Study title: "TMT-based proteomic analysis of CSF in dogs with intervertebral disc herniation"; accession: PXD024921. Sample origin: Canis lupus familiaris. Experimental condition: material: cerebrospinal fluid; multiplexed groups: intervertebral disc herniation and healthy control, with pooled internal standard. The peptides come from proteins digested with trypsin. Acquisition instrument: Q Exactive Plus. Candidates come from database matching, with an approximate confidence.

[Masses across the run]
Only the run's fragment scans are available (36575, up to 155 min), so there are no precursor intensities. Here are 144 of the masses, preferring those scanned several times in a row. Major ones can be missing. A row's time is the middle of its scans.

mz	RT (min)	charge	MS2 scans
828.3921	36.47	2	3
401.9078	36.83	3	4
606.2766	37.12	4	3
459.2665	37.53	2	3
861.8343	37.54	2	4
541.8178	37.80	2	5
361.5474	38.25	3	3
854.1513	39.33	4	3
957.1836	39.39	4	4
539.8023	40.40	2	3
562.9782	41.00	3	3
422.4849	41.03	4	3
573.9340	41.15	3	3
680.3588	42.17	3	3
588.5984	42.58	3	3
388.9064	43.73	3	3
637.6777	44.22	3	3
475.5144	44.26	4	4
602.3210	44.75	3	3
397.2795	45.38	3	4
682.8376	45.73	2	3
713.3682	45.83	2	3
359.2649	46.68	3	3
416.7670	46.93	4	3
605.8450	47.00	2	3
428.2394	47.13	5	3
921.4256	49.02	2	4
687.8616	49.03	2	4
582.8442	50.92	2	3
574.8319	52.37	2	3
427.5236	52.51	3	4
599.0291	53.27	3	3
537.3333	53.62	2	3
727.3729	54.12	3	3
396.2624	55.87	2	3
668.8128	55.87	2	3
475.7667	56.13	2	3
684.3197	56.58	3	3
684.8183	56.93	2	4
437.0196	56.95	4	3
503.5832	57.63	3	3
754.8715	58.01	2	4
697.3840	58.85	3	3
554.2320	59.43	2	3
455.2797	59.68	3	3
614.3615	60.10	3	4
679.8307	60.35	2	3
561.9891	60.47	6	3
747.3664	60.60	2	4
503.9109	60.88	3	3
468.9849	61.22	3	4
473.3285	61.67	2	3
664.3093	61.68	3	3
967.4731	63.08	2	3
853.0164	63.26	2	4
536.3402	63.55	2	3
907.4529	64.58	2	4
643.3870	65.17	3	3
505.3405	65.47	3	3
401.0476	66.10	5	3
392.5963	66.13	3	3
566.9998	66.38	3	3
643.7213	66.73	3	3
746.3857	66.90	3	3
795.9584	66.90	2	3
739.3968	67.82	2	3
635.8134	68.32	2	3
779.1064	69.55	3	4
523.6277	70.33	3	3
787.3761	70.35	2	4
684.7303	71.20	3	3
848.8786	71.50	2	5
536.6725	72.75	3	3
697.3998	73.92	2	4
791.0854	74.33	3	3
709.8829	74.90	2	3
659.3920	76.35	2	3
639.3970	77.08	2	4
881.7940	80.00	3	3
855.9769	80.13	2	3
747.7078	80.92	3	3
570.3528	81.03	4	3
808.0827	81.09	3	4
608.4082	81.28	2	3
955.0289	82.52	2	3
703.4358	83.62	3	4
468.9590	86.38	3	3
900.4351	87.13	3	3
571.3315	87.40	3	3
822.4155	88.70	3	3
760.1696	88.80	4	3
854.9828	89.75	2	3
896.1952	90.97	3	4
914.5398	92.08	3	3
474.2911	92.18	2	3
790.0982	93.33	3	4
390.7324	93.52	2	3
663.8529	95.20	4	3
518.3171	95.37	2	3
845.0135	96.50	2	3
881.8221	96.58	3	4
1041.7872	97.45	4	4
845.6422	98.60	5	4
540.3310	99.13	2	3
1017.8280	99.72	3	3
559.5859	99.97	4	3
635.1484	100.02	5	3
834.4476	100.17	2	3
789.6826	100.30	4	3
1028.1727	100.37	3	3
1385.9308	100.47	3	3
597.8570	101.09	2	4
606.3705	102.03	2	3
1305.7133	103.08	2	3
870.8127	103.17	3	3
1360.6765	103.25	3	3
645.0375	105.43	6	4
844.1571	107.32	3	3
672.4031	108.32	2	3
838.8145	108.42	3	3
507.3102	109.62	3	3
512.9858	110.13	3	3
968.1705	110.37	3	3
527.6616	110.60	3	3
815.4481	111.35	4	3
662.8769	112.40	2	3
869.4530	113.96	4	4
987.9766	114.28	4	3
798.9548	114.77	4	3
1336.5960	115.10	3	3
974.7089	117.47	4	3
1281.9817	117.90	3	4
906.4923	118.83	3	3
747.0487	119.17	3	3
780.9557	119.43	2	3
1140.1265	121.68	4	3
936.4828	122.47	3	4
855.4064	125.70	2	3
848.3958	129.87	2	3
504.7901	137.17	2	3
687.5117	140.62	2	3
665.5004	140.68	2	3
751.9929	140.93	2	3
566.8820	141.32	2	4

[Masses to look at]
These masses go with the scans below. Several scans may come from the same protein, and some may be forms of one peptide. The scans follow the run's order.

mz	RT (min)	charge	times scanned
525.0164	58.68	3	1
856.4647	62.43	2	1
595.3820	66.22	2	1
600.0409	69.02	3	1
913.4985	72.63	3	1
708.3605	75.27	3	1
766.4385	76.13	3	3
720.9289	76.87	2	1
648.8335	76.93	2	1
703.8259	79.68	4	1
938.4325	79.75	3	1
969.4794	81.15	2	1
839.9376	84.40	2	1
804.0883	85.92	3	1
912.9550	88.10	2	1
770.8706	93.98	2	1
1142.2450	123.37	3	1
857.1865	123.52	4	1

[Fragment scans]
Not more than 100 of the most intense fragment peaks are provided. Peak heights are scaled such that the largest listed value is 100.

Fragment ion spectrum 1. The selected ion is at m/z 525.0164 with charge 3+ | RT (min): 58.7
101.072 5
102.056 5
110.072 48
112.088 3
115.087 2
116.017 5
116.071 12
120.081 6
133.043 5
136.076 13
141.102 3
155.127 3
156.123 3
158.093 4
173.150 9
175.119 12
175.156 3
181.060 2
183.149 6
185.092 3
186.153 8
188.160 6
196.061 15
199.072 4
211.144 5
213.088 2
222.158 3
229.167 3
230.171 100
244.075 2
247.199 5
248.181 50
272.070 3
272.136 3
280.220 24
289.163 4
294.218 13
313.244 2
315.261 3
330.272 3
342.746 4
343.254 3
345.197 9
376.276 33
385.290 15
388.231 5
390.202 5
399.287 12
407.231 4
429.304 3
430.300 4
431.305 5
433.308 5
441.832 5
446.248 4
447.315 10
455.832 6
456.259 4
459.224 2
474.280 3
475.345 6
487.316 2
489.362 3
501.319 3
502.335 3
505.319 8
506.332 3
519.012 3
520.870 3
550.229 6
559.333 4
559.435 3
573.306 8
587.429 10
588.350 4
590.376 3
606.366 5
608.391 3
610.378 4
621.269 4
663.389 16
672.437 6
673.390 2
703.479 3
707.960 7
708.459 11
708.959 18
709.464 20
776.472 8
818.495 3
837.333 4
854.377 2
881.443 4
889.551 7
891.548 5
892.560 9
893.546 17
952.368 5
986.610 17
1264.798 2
Annotated peaks:
102.06 → immonium E
230.17 → intact tag
294.22 → b1++
342.75 → b2++
376.28 → y1
399.29 → b3++
447.32 → b4-NH3++
455.83 → b4++
505.32 → y2
519.01 → precursor-H2O+++
559.44 → a1
587.43 → b1
590.38 → b7-H2O++
606.37 → y3
663.39 → y4
776.47 → y5
889.55 → y6
986.61 → y7
Possible peptides:
  [TMT6plex]-K[TMT6plex]PLLGTEK[TMT6plex]	very high
From: Prosaposin (A0A8C0N508)

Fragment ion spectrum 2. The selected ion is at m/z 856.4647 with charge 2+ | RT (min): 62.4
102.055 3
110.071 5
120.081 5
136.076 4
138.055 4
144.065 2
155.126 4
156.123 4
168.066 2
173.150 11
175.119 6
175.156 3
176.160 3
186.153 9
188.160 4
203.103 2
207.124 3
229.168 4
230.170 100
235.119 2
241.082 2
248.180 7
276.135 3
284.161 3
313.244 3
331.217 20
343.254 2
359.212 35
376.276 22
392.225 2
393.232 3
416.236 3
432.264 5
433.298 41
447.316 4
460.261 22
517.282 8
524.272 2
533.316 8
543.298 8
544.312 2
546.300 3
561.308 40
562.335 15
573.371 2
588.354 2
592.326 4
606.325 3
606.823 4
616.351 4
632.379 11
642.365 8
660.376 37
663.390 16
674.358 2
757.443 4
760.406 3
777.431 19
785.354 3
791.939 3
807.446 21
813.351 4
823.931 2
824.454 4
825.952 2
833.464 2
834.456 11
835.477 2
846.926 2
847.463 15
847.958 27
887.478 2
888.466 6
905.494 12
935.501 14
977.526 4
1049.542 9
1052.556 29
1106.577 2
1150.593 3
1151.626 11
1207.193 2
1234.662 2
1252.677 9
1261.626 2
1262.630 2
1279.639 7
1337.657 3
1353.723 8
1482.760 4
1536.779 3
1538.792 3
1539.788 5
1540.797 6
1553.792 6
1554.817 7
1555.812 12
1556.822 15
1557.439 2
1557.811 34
Annotated peaks:
102.06 → immonium E
120.08 → immonium F
203.10 → int. TT
230.17 → intact tag
276.14 → int. FQ
331.22 → a1
359.21 → b1
376.28 → y1
432.26 → a2
433.30 → y2
460.26 → b2
533.32 → a3
543.30 → b3-H2O
561.31 → b3
562.34 → y3
632.38 → a4
642.37 → b4-H2O
660.38 → b4
663.39 → y4
760.41 → y5-NH3
777.43 → y5
807.45 → b5
847.46 → precursor-H2O++
847.96 → precursor-NH3++
887.48 → y6-H2O
888.47 → y6-NH3
905.49 → y6
935.50 → b6
1049.54 → b7
1052.56 → y7
1150.59 → b8
1151.63 → y8
1234.66 → y9-H2O
1252.68 → y9
1261.63 → b9-H2O
1262.63 → b9-H2O iso1
1279.64 → b9
1353.72 → y10
Possible peptides:
  [TMT6plex]-ETTVFQNTEGK[TMT6plex]	very high
From: Transferrin-like domain-containing protein (INHCA, A0A8C0TJG6)

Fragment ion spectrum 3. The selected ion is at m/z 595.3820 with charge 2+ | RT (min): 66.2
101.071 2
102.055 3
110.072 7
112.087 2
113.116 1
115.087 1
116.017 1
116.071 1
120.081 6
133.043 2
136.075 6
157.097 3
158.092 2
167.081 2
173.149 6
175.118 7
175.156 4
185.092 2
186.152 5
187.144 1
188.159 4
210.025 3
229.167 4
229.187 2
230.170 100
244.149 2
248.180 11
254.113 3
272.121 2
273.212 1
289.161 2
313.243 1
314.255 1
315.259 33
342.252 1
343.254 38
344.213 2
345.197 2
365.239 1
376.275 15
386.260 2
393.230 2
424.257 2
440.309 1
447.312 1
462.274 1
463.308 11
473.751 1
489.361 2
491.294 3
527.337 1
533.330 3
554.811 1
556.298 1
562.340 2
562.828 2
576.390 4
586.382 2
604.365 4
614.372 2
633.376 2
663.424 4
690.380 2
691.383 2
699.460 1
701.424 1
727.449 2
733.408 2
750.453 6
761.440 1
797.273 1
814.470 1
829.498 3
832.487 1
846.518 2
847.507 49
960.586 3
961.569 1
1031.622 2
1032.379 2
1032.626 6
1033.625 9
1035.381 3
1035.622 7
Annotated peaks:
230.17 → intact tag
315.26 → a1
343.25 → b1
376.28 → y1
424.26 → y6++
440.31 → b2
463.31 → y2
527.34 → b3
576.39 → y3
586.38 → precursor-H2O++
614.37 → b4
663.42 → y4
699.46 → a5
727.45 → b5
750.45 → y5
829.50 → y6-H2O
847.51 → y6
Possible peptides:
  [TMT6plex]-LPSSLSK[TMT6plex]	moderate
From: Prosaposin (A0A8C0N508), if the peptide is right

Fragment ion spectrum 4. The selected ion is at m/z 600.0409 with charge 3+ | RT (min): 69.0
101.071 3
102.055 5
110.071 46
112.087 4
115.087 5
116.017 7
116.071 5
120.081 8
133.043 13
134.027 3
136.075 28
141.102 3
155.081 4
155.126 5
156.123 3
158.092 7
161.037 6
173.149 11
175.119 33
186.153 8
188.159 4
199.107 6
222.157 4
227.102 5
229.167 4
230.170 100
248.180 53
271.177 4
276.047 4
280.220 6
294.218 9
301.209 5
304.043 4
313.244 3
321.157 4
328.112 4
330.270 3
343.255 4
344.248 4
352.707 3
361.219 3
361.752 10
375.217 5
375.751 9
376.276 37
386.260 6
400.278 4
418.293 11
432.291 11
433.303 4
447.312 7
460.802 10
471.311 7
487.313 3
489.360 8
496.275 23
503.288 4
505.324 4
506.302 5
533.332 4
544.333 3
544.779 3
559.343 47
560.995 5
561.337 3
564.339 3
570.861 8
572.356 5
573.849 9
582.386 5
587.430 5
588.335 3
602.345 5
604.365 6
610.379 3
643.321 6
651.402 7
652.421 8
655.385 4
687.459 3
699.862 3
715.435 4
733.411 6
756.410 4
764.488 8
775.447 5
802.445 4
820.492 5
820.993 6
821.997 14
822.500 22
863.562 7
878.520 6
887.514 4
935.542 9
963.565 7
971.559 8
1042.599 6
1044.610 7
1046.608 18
Annotated peaks:
102.06 → immonium E
136.08 → immonium Y
230.17 → intact tag
294.22 → b1++
375.75 → b2++
376.28 → y1
432.29 → b3++
460.80 → b4++
489.36 → y2
573.85 → b6++
587.43 → b1
652.42 → y3
655.39 → b7++
878.52 → y5
935.54 → y6
Possible peptides:
  [TMT6plex]-K[TMT6plex]YLGPEYLK[TMT6plex]	very high
From: Transferrin-like domain-containing protein (INHCA, A0A8C0TJG6)

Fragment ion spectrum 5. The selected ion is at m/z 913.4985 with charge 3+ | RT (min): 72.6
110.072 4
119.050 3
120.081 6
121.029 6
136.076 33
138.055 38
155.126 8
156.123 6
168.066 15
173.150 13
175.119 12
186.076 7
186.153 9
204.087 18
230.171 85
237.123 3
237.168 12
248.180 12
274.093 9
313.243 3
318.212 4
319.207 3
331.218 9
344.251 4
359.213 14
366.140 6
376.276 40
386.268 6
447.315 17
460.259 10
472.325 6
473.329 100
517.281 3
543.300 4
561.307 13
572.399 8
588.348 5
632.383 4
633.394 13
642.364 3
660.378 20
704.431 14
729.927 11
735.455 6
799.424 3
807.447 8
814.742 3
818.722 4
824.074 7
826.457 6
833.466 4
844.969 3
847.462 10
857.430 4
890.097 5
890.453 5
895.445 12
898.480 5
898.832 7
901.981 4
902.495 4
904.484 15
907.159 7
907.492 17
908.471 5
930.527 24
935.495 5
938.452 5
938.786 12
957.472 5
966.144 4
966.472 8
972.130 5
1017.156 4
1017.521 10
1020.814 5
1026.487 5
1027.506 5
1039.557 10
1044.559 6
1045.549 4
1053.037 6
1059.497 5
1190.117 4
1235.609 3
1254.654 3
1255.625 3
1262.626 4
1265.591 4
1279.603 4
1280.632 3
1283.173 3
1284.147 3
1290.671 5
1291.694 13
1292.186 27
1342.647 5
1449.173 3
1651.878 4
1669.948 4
Annotated peaks:
120.08 → immonium F
230.17 → intact tag
331.22 → a1
359.21 → b1
376.28 → y1
447.32 → y2
460.26 → b2
543.30 → b3-H2O
561.31 → b3
632.38 → a4
633.39 → y3
642.36 → b4-H2O
660.38 → b4
704.43 → y4
729.93 → y9++
807.45 → b5
833.47 → y5
844.97 → y11++
847.46 → b11++
901.98 → y12++
904.48 → b12++
907.16 → precursor-H2O+++
907.49 → precursor-NH3+++
930.53 → y6
935.50 → b6
1017.52 → b14++
1039.56 → y14++
1044.56 → y7
1053.04 → b15++
1190.12 → y17++
1262.63 → b9-NH3
Possible peptides:
  [TMT6plex]-ETTVFQNTEGK[TMT6plex]NPEAWAK[TMT6plex] selected as M+1	very high
From: Transferrin-like domain-containing protein (INHCA, A0A8C0TJG6)

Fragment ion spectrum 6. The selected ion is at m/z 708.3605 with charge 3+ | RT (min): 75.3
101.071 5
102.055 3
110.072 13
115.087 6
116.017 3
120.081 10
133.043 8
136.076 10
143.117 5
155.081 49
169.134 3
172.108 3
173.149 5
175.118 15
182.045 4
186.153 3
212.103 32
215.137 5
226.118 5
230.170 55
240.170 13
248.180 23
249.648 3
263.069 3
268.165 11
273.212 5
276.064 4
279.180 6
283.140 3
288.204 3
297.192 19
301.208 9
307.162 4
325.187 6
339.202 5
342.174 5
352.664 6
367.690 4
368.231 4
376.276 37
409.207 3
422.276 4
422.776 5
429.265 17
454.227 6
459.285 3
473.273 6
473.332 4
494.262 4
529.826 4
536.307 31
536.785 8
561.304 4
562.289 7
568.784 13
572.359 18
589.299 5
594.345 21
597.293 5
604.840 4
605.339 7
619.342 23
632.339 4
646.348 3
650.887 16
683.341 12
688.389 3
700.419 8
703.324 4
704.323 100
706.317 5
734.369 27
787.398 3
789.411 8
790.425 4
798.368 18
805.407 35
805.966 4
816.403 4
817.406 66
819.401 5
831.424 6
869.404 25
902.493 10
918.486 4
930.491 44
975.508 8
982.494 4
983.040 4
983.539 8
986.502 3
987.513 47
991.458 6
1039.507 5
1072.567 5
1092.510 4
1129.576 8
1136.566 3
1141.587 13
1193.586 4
Annotated peaks:
101.07 → immonium Q
133.04 → immonium C(cam)
155.08 → int. GP
212.10 → int. GPG
230.17 → intact tag
263.07 → int. DM[Oxidation]
268.17 → int. LGP
273.21 → a1
276.06 → int. C[Carbamidomethyl]D
301.21 → b1
325.19 → int. LGPG
339.20 → int. PGIA
342.17 → y3++
376.28 → y1
429.27 → b2
454.23 → int. PGIAD
536.31 → y2
536.79 → y8-CH4SO++
561.30 → a3
568.78 → y8++
589.30 → b3
597.29 → y9++
619.34 → y3-CH4SO
683.34 → y3
704.32 → b4
734.37 → y4-CH4SO
789.41 → a5
798.37 → y4
805.41 → y5-CH4SO
817.41 → b5
869.40 → y5
902.49 → a6
918.49 → y6-CH4SO
930.49 → b6
975.51 → y7-CH4SO
982.49 → y6
987.51 → b7
1039.51 → y7
1072.57 → y8-CH4SO
1136.57 → y8
1141.59 → b9
1193.59 → y9
Possible peptides:
  [TMT6plex]-AQC[Carbamidomethyl]DLLGPGIADM[Oxidation]C[Carbamidomethyl]K[TMT6plex]	very high
From: Prosaposin (A0A8C0N508)

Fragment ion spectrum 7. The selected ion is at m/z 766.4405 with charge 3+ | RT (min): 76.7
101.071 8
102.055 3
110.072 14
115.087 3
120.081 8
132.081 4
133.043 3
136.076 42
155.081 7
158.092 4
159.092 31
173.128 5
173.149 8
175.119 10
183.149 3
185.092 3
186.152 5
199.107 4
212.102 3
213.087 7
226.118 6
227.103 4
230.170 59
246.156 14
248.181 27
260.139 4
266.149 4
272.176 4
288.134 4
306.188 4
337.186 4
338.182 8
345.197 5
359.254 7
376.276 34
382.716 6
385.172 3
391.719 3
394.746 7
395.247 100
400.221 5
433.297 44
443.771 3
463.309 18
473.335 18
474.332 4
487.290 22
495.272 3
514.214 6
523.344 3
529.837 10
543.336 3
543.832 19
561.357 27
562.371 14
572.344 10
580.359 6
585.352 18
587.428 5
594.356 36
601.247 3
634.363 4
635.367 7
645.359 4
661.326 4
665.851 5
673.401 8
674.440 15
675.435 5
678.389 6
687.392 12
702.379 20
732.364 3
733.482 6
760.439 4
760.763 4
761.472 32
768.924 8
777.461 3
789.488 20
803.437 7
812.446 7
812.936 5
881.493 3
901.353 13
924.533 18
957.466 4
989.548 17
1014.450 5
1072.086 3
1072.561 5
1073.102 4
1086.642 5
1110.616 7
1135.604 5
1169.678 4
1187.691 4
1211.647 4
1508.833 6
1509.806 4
Annotated peaks:
101.07 → immonium Q
136.08 → immonium Y
159.09 → immonium W
185.09 → int. PS
213.09 → int. DP
230.17 → intact tag
260.14 → int. TW-CO
288.13 → int. TW
376.28 → y1
395.25 → b3++
433.30 → y2
443.77 → b4++
487.29 → b5++
543.83 → b6++
561.36 → y3
585.35 → b7-H2O++
587.43 → b1
594.36 → b7++
674.44 → y4
678.39 → b8-H2O++
687.39 → b8++
760.44 → precursor-H2O+++
760.76 → precursor-NH3+++
761.47 → y5
768.92 → b9++
789.49 → b3
803.44 → b10-H2O++
812.45 → b10++
924.53 → y6
1110.62 → y7
1508.83 → y11
Possible peptides:
  [TMT6plex]-K[TMT6plex]SDPSLTWYSLQGK[TMT6plex]	very high
From: Transferrin-like domain-containing protein (INHCA, A0A8C0TJG6)

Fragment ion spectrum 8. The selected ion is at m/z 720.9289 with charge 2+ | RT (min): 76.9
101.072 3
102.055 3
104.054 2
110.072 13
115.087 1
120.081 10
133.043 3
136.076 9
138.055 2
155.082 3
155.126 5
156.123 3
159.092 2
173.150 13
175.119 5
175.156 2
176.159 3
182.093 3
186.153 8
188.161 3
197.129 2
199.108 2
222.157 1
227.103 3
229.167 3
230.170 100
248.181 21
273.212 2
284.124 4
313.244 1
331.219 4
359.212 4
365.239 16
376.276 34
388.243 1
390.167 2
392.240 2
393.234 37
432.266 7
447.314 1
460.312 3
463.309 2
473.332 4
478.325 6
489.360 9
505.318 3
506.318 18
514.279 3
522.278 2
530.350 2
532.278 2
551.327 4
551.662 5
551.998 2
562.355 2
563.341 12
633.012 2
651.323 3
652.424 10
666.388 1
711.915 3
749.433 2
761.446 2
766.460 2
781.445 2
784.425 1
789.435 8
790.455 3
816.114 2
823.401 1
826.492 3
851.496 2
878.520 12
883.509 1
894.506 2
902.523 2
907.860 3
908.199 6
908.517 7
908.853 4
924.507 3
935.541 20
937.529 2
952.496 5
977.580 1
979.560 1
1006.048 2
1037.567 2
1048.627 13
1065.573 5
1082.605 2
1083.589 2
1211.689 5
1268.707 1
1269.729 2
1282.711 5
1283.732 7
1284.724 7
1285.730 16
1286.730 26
Compared with scan 4, this peptide measures about 357.26 Da lighter. Recurring here: scan 4's y1, y2, y3, y5 and y6.
Annotated peaks:
102.06 → immonium E
136.08 → immonium Y
230.17 → intact tag
284.12 → int. GPE
365.24 → a1
376.28 → y1
390.17 → int. PEY
393.23 → b1
478.33 → a2
489.36 → y2
506.32 → b2
563.34 → b3
652.42 → y3
789.44 → b5
878.52 → y5
924.51 → a6
935.54 → y6
952.50 → b6
1048.63 → y7
1065.57 → b7
Possible peptides:
  [TMT6plex]-YLGPEYLK[TMT6plex]	very high
From: Transferrin-like domain-containing protein (INHCA, A0A8C0TJG6)

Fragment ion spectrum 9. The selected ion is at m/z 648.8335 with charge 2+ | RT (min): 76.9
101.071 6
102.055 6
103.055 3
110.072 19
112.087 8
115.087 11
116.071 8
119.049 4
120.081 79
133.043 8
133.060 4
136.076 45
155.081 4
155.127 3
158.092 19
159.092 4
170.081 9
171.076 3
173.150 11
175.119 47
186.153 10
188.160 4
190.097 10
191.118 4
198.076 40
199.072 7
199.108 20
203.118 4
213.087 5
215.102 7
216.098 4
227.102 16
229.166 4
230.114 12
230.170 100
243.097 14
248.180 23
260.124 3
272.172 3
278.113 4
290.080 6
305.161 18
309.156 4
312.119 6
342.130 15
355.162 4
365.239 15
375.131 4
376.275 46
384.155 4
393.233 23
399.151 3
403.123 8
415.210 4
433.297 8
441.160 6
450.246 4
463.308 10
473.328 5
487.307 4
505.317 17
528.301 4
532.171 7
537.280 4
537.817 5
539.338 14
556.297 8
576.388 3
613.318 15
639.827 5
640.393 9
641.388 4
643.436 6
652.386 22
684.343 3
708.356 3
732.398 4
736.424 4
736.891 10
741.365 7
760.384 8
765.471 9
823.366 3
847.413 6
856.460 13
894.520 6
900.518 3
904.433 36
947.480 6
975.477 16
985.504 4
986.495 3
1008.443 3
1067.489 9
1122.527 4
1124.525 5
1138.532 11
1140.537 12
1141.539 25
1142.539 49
Annotated peaks:
112.09 → immonium R-NH3
120.08 → immonium F
136.08 → immonium Y
158.09 → y1-NH3
175.12 → y1
216.10 → int. SGA
230.17 → intact tag
305.16 → y2-NH3
365.24 → a1
393.23 → b1
450.25 → y4
528.30 → a2
537.28 → y5
556.30 → b2
613.32 → b3
639.83 → precursor-H2O++
684.34 → y6
741.37 → y7
760.38 → b4
847.41 → b5
904.43 → b6
947.48 → a7
975.48 → b7
Possible peptides:
  [TMT6plex]-YYGFSGAFR	very high
From: Transferrin-like domain-containing protein (INHCA, A0A8C0TJG6)

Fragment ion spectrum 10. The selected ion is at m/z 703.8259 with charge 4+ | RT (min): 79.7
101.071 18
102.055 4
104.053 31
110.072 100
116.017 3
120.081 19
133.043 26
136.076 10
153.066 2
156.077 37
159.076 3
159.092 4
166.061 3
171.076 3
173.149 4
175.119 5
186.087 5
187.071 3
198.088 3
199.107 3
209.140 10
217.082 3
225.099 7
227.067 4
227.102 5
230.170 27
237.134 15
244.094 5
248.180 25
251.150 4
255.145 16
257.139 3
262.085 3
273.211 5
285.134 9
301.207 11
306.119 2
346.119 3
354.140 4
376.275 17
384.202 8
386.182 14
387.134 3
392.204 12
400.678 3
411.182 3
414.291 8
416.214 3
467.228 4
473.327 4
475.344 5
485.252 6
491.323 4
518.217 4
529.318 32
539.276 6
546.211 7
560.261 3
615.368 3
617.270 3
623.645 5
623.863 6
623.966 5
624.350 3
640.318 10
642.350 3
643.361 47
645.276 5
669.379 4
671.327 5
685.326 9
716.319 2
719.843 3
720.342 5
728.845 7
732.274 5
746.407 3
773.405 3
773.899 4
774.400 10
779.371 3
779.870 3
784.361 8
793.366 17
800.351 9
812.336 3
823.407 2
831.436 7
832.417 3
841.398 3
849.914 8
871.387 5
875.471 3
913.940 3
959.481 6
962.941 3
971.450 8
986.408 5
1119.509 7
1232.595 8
Annotated peaks:
101.07 → immonium Q
102.06 → immonium E
104.05 → immonium M
110.07 → immonium H
120.08 → immonium F
133.04 → immonium C(cam)
156.08 → y1
159.08 → int. DA-CO
186.09 → int. GQ
187.07 → int. DA
217.08 → int. SE
225.10 → int. HS
230.17 → intact tag
237.13 → y2-H2O
244.09 → int. QD
251.15 → int. LH
255.15 → y2
257.14 → int. FH-CO
262.09 → int. C[Carbamidomethyl]T
273.21 → a1
285.13 → int. FH
301.21 → b1
346.12 → int. GQC[Carbamidomethyl]
354.14 → int. HSE
384.20 → int. FHV
386.18 → int. TFH
392.20 → y3
400.68 → y6++
411.18 → int. C[Carbamidomethyl]LH
414.29 → b2
467.23 → int. LHSE
485.25 → int. TFHV
529.32 → b3
539.28 → y4
546.21 → int. C[Carbamidomethyl]TFH
615.37 → a4
640.32 → y5
643.36 → b4
685.33 → b10++
719.84 → b11-H2O++
720.34 → b11-H2O++ iso1
728.85 → b11++
746.41 → a5
774.40 → b5
784.36 → b12-H2O++
793.37 → b12++
800.35 → y6
841.40 → b13-NH3++
849.91 → b13++
871.39 → y7
913.94 → b14++
959.48 → b7
962.94 → b15-NH3++
971.45 → b15++
986.41 → y8
1119.51 → b8
1232.60 → b9
Possible peptides:
  [TMT6plex]-ALDNMGQC[Carbamidomethyl]LHSELQDAC[Carbamidomethyl]TFHVH	very high
From: Transferrin-like domain-containing protein (INHCA, A0A8C0TJG6)

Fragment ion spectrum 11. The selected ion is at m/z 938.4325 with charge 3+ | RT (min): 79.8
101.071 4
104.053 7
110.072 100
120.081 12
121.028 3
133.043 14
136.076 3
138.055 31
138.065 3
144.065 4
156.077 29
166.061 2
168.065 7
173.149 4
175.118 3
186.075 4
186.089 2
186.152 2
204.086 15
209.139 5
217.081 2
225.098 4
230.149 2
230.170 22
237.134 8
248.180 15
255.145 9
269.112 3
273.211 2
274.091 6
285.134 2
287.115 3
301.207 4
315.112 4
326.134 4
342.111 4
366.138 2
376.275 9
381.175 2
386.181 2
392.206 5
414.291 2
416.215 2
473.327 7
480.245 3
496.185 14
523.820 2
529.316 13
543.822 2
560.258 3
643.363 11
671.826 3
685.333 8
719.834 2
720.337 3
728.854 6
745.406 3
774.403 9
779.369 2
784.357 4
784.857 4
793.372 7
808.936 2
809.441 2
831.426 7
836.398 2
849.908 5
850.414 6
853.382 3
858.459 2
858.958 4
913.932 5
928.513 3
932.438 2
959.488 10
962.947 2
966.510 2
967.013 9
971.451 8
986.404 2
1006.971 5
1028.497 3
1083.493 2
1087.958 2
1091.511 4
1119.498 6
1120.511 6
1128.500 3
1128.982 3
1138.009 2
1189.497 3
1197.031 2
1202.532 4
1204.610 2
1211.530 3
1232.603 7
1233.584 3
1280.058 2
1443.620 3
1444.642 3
Annotated peaks:
101.07 → immonium Q
104.05 → immonium M
110.07 → immonium H
120.08 → immonium F
133.04 → immonium C(cam)
138.07 → y1-H2O
156.08 → y1
186.09 → int. GQ
217.08 → int. SE
225.10 → int. HS
230.17 → intact tag
237.13 → y2-H2O
255.15 → y2
273.21 → a1
285.13 → int. FH
301.21 → b1
386.18 → int. TFH
392.21 → y3
414.29 → b2
529.32 → b3
643.36 → b4
685.33 → b10++
719.83 → b11-H2O++
720.34 → b11-NH3++
728.85 → b11++
774.40 → b5
784.36 → b12-H2O++
784.86 → b12-NH3++
793.37 → b12++
831.43 → b6
849.91 → b13++
850.41 → b13++ iso1
853.38 → y7-H2O
913.93 → b14++
932.44 → precursor-NH3+++
959.49 → b7
962.95 → b15-NH3++
971.45 → b15++
986.40 → y8
1006.97 → b16++
1091.51 → a8
1119.50 → b8
1120.51 → b8 iso1
1128.50 → b18-H2O++
1128.98 → b18-NH3++
1202.53 → b19-NH3++
1232.60 → b9
1443.62 → y12
Possible peptides:
  [TMT6plex]-ALDNMGQC[Carbamidomethyl]LHSELQDAC[Carbamidomethyl]TFHVH selected as M+1	very high
From: Transferrin-like domain-containing protein (INHCA, A0A8C0TJG6)

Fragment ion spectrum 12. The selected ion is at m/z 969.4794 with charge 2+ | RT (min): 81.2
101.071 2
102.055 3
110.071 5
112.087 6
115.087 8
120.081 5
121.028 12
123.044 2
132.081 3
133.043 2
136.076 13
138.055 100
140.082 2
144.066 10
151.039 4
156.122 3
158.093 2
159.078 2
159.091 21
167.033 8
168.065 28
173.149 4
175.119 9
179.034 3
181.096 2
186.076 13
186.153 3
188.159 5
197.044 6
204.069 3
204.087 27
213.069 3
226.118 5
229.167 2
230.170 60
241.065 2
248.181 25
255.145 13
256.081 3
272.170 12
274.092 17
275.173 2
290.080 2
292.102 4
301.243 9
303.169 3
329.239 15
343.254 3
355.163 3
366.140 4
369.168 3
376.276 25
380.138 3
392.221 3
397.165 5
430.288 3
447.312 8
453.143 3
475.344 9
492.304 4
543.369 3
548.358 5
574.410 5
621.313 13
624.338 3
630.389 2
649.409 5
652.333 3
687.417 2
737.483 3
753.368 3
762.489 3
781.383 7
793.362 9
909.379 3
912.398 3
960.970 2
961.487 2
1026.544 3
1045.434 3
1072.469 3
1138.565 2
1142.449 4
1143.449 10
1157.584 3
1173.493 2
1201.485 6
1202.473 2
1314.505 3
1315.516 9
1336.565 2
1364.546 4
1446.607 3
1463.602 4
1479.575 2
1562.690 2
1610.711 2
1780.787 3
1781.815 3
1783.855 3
Annotated peaks:
102.06 → immonium E
133.04 → immonium C(cam)
136.08 → immonium Y
230.17 → intact tag
301.24 → a1
329.24 → b1
376.28 → y1
475.34 → y2
492.30 → b2
574.41 → y3
624.34 → a3
652.33 → b3
737.48 → y4
781.38 → b4
912.40 → b5
960.97 → precursor-NH3++
1026.54 → y6
1157.58 → y7
1173.49 → a7
1201.49 → b7
1336.57 → a8
1364.55 → b8
1463.60 → b9
1562.69 → b10
Possible peptides:
  [TMT6plex]-VYC[Carbamidomethyl]EMC[Carbamidomethyl]EYVVK[TMT6plex]	very high
From: Prosaposin (A0A8C0N508)

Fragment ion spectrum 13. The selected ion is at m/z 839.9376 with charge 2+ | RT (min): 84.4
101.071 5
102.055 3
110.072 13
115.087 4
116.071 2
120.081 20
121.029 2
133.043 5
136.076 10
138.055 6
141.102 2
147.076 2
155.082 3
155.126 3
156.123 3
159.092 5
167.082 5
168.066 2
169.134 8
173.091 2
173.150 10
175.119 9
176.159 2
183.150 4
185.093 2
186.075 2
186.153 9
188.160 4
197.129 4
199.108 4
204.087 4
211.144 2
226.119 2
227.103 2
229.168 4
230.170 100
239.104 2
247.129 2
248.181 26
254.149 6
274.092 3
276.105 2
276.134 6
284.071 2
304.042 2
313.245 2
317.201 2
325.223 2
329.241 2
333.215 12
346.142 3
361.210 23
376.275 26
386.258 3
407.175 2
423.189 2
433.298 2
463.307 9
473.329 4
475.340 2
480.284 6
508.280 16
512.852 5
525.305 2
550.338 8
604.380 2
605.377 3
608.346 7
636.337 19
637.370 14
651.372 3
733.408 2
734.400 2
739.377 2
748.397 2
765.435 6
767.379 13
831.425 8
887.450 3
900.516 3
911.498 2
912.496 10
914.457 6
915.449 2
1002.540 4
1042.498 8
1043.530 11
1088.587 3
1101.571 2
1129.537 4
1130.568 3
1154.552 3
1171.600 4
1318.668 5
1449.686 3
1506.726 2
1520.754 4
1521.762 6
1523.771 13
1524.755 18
Annotated peaks:
101.07 → immonium Q
120.08 → immonium F
230.17 → intact tag
333.22 → a1
361.21 → b1
376.28 → y1
407.18 → int. FQM
463.31 → y2
480.28 → a2
508.28 → b2
550.34 → y3
608.35 → a3
636.34 → b3
637.37 → y4
748.40 → y5-NH3
765.44 → y5
767.38 → b4
831.43 → precursor-NH3++
912.50 → y6
914.46 → b5
1042.50 → b6
1043.53 → y7
1129.54 → b7
1171.60 → y8
1318.67 → y9
Possible peptides:
  [TMT6plex]-MFQMFQSSSK[TMT6plex]	very high
From: Transferrin-like domain-containing protein (INHCA, A0A8C0TJG6)

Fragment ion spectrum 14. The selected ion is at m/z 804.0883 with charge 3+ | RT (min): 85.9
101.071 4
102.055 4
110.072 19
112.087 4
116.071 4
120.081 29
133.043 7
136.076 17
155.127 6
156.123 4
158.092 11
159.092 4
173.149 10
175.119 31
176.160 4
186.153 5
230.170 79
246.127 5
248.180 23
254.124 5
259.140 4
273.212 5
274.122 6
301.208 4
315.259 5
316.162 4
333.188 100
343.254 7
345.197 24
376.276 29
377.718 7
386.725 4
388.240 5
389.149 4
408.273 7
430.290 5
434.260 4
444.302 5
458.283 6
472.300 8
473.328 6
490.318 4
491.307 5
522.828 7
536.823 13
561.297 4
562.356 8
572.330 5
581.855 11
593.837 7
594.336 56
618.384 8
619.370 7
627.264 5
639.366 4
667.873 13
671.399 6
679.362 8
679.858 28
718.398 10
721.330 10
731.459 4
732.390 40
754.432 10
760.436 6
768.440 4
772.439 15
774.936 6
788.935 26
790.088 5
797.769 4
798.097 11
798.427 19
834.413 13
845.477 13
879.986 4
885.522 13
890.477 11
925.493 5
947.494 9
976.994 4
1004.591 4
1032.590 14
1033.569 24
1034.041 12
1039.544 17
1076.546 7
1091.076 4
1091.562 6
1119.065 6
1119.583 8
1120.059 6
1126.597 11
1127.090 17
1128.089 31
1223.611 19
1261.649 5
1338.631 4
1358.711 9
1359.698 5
Annotated peaks:
101.07 → immonium Q
102.06 → immonium E
112.09 → immonium R-NH3
120.08 → immonium F
133.04 → immonium C(cam)
158.09 → y1-NH3
175.12 → y1
230.17 → intact tag
246.13 → int. LC[Carbamidomethyl]-CO
259.14 → y2-NH3
274.12 → int. LC[Carbamidomethyl]
316.16 → y3-NH3
333.19 → y3
345.20 → b1
389.15 → int. C[Carbamidomethyl]LD
408.27 → b3++
430.29 → a2
458.28 → b2
472.30 → b4++
536.82 → b5++
561.30 → y5
594.34 → b6++
667.87 → b7++
721.33 → y6
732.39 → b8++
788.94 → b9++
798.10 → precursor-H2O+++
798.43 → precursor-NH3+++
834.41 → y7
845.48 → b10++
925.49 → b11++
947.49 → y8
976.99 → y14++
1039.54 → b13++
1076.55 → y9
1223.61 → y10
1338.63 → y11
Possible peptides:
  [TMT6plex]-DLK[TMT6plex]QEDFELLC[Carbamidomethyl]LDGTR	high
From: Transferrin-like domain-containing protein (INHCA, A0A8C0TJG6)

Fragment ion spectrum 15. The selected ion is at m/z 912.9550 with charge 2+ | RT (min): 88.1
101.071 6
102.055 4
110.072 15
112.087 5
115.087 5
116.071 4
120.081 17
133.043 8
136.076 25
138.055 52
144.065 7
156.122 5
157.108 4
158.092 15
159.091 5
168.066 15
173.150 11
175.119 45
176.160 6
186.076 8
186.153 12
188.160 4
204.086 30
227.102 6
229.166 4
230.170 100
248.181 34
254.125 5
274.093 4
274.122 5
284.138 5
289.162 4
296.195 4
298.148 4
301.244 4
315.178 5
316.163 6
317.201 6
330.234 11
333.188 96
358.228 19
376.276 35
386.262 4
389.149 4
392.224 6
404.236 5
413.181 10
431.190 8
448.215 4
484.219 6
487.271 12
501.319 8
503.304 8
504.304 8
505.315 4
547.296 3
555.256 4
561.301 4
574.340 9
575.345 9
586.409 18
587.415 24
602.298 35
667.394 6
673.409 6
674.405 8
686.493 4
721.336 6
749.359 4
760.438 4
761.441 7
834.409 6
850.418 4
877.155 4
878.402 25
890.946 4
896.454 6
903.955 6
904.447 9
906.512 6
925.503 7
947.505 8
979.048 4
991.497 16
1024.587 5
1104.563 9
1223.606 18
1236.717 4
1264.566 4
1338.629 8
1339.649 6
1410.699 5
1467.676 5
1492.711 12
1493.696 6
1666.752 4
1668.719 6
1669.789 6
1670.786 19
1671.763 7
Relative to scan 14, this peptide measures about 585.35 Da lighter. Recurring here: that scan's y1, y3, y5, y6, y7, y8, y10 and y11.
Annotated peaks:
101.07 → immonium Q
102.06 → immonium E
112.09 → immonium R-NH3
120.08 → immonium F
133.04 → immonium C(cam)
157.11 → y1-H2O
158.09 → y1-NH3
175.12 → y1
230.17 → intact tag
315.18 → y3-H2O
316.16 → y3-NH3
330.23 → a1
333.19 → y3
358.23 → b1
389.15 → int. C[Carbamidomethyl]LD
431.19 → y4-NH3
448.22 → y4
487.27 → b2
561.30 → y5
602.30 → b3
721.34 → y6
749.36 → b4
834.41 → y7
850.42 → a5
878.40 → b5
903.96 → precursor-H2O++
904.45 → precursor-NH3++
947.51 → y8
991.50 → b6
1104.56 → b7
1223.61 → y10
1338.63 → y11
1467.68 → y12
1492.71 → b10
Possible peptides:
  [TMT6plex]-QEDFELLC[Carbamidomethyl]LDGTR	very high
From: Transferrin-like domain-containing protein (INHCA, A0A8C0TJG6)

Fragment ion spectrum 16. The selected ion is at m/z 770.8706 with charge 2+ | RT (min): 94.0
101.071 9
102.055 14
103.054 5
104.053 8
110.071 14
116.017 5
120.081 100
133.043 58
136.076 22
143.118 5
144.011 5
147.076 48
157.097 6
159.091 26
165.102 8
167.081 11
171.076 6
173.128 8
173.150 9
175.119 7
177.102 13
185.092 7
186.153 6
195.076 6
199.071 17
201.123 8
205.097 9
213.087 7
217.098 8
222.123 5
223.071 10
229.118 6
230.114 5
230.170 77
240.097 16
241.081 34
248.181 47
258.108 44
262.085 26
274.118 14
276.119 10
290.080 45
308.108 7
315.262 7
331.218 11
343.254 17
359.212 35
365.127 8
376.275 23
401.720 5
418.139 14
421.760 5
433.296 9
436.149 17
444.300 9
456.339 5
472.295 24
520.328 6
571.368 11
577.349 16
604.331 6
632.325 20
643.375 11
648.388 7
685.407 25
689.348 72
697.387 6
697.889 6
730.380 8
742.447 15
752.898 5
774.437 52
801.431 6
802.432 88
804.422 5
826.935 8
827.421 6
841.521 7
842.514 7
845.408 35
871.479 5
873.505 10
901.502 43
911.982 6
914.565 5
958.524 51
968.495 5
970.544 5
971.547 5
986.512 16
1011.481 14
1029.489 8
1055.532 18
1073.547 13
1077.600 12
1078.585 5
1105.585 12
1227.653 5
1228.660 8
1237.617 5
Annotated peaks:
101.07 → immonium Q
102.06 → immonium E
120.08 → immonium F
133.04 → immonium C(cam)
147.08 → y1
230.17 → intact tag
258.11 → y2-H2O
276.12 → y2
331.22 → a1
359.21 → b1
365.13 → int. GFC[Carbamidomethyl]
418.14 → y3-H2O
436.15 → y3
444.30 → a2
472.30 → b2
604.33 → a3
632.33 → b3
689.35 → b4
774.44 → a5
802.43 → b5
873.51 → a6
901.50 → b6
958.52 → b7
1077.60 → a8
1105.59 → b8
Possible peptides:
  [TMT6plex]-EIC[Carbamidomethyl]GLVGFC[Carbamidomethyl]EQ	very high
From: Prosaposin (A0A8C0N508)

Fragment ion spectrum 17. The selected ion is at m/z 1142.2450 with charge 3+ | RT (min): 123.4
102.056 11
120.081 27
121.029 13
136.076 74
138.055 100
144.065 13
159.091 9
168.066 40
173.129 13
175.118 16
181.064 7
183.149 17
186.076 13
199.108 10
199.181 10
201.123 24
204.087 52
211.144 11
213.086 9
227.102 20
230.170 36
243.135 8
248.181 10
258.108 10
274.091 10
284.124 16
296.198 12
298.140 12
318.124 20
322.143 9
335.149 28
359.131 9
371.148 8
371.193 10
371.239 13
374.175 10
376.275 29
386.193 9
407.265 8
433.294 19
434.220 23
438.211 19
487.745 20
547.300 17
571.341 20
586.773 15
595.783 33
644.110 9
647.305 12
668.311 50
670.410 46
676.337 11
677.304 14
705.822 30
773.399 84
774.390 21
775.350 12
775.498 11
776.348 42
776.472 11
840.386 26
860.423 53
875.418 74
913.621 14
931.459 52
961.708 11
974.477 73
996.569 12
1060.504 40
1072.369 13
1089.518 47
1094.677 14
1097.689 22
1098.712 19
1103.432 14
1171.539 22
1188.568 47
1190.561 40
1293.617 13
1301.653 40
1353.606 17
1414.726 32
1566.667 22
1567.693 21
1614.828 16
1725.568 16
Annotated peaks:
102.06 → immonium E
136.08 → immonium Y
173.13 → int. SI-CO
175.12 → y1
199.11 → int. PE-CO
201.12 → int. SI
227.10 → int. PE
230.17 → intact tag
243.14 → int. EL
258.11 → int. QE
318.12 → y2-NH3
335.15 → y2
371.19 → int. LQE
434.22 → y3
547.30 → y4
647.31 → b3
676.34 → y5
773.40 → y6
776.35 → b4
860.42 → y7
875.42 → b5
931.46 → y8
974.48 → b6
1060.50 → y9
1089.52 → b7
1171.54 → y10-NH3
1188.57 → y10
1190.56 → b8
1301.65 → y11
1353.61 → b9
1414.73 → y12
1566.67 → b12-H2O
1567.69 → b12-NH3
1614.83 → y14
Possible peptides:
  [TMT6plex]-EC[Carbamidomethyl]QEVVDTYGSSILSILLQEASPELVC[Carbamidomethyl]R	very high
From: Prosaposin (A0A8C0N508)

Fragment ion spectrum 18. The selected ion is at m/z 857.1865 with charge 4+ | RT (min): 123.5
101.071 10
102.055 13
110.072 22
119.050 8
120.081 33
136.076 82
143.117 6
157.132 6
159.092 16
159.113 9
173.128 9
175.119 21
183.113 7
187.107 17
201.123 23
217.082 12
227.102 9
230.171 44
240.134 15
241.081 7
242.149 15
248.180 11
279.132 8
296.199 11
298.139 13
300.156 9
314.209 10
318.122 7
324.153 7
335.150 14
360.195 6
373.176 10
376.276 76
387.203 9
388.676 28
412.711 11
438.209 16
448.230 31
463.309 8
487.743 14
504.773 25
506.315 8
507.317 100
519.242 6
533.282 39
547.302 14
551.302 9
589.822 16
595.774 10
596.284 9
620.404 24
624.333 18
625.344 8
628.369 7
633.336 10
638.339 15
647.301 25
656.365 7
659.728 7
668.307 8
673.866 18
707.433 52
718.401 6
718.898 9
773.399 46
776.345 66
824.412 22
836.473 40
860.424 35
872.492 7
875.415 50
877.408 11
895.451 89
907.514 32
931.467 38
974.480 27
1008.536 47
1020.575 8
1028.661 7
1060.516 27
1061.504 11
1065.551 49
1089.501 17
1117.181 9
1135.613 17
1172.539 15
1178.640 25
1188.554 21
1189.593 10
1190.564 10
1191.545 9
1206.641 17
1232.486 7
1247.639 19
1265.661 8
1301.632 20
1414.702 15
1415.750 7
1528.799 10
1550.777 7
Annotated peaks:
101.07 → immonium Q
102.06 → immonium E
136.08 → immonium Y
175.12 → y1
230.17 → intact tag
296.20 → int. SIL-H2O
314.21 → int. SIL
318.12 → y2-NH3
335.15 → y2
387.20 → y6++
519.24 → b2
547.30 → y4
647.30 → b3
773.40 → y6
776.35 → b4
860.42 → y7
875.42 → b5
931.47 → y8
974.48 → b6
1060.52 → y9
1089.50 → b7
1172.54 → b8-H2O
1188.55 → y10
1190.56 → b8
1301.63 → y11
Possible peptides:
  [TMT6plex]-EC[Carbamidomethyl]QEVVDTYGSSILSILLQEASPELVC[Carbamidomethyl]R selected as M+1	very high
From: Prosaposin (A0A8C0N508)

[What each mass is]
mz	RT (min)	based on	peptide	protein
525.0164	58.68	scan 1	[TMT6plex]-K[TMT6plex]PLLGTEK[TMT6plex]	Prosaposin (A0A8C0N508)
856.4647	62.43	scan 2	[TMT6plex]-ETTVFQNTEGK[TMT6plex]	INHCA
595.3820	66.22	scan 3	[TMT6plex]-LPSSLSK[TMT6plex] (uncertain)	Prosaposin (A0A8C0N508), if the peptide is right
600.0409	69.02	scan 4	[TMT6plex]-K[TMT6plex]YLGPEYLK[TMT6plex]	INHCA
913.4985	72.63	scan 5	[TMT6plex]-ETTVFQNTEGK[TMT6plex]NPEAWAK[TMT6plex] selected as M+1	INHCA
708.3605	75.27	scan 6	[TMT6plex]-AQC[Carbamidomethyl]DLLGPGIADM[Oxidation]C[Carbamidomethyl]K[TMT6plex]	Prosaposin (A0A8C0N508)
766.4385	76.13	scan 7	[TMT6plex]-K[TMT6plex]SDPSLTWYSLQGK[TMT6plex]	INHCA
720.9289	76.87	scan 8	[TMT6plex]-YLGPEYLK[TMT6plex]	INHCA
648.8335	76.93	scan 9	[TMT6plex]-YYGFSGAFR	INHCA
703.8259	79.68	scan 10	[TMT6plex]-ALDNMGQC[Carbamidomethyl]LHSELQDAC[Carbamidomethyl]TFHVH	INHCA
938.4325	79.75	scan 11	[TMT6plex]-ALDNMGQC[Carbamidomethyl]LHSELQDAC[Carbamidomethyl]TFHVH selected as M+1	INHCA
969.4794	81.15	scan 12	[TMT6plex]-VYC[Carbamidomethyl]EMC[Carbamidomethyl]EYVVK[TMT6plex]	Prosaposin (A0A8C0N508)
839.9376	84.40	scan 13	[TMT6plex]-MFQMFQSSSK[TMT6plex]	INHCA
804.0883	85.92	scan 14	[TMT6plex]-DLK[TMT6plex]QEDFELLC[Carbamidomethyl]LDGTR	INHCA
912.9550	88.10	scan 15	[TMT6plex]-QEDFELLC[Carbamidomethyl]LDGTR	INHCA
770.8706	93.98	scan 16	[TMT6plex]-EIC[Carbamidomethyl]GLVGFC[Carbamidomethyl]EQ	Prosaposin (A0A8C0N508)
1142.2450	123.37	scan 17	[TMT6plex]-EC[Carbamidomethyl]QEVVDTYGSSILSILLQEASPELVC[Carbamidomethyl]R	Prosaposin (A0A8C0N508)
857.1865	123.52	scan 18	[TMT6plex]-EC[Carbamidomethyl]QEVVDTYGSSILSILLQEASPELVC[Carbamidomethyl]R selected as M+1	Prosaposin (A0A8C0N508)

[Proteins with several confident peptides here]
- Scans 1, 6, 12, 16, 17 and 18: 5 peptides of Prosaposin (A0A8C0N508). These scans cover residues 228-242, 266-276, 316-326, 359-386 and 490-497 of its 527 residues. Scan 3 may belong here too.
- Scans 2, 4, 5, 7, 8, 9, 10, 11, 13, 14 and 15: 10 peptides of Transferrin-like domain-containing protein (INHCA, A0A8C0TJG6). These scans cover residues 453-466, 535-543, 556-589, 638-647 and 669-699 of its 699 residues.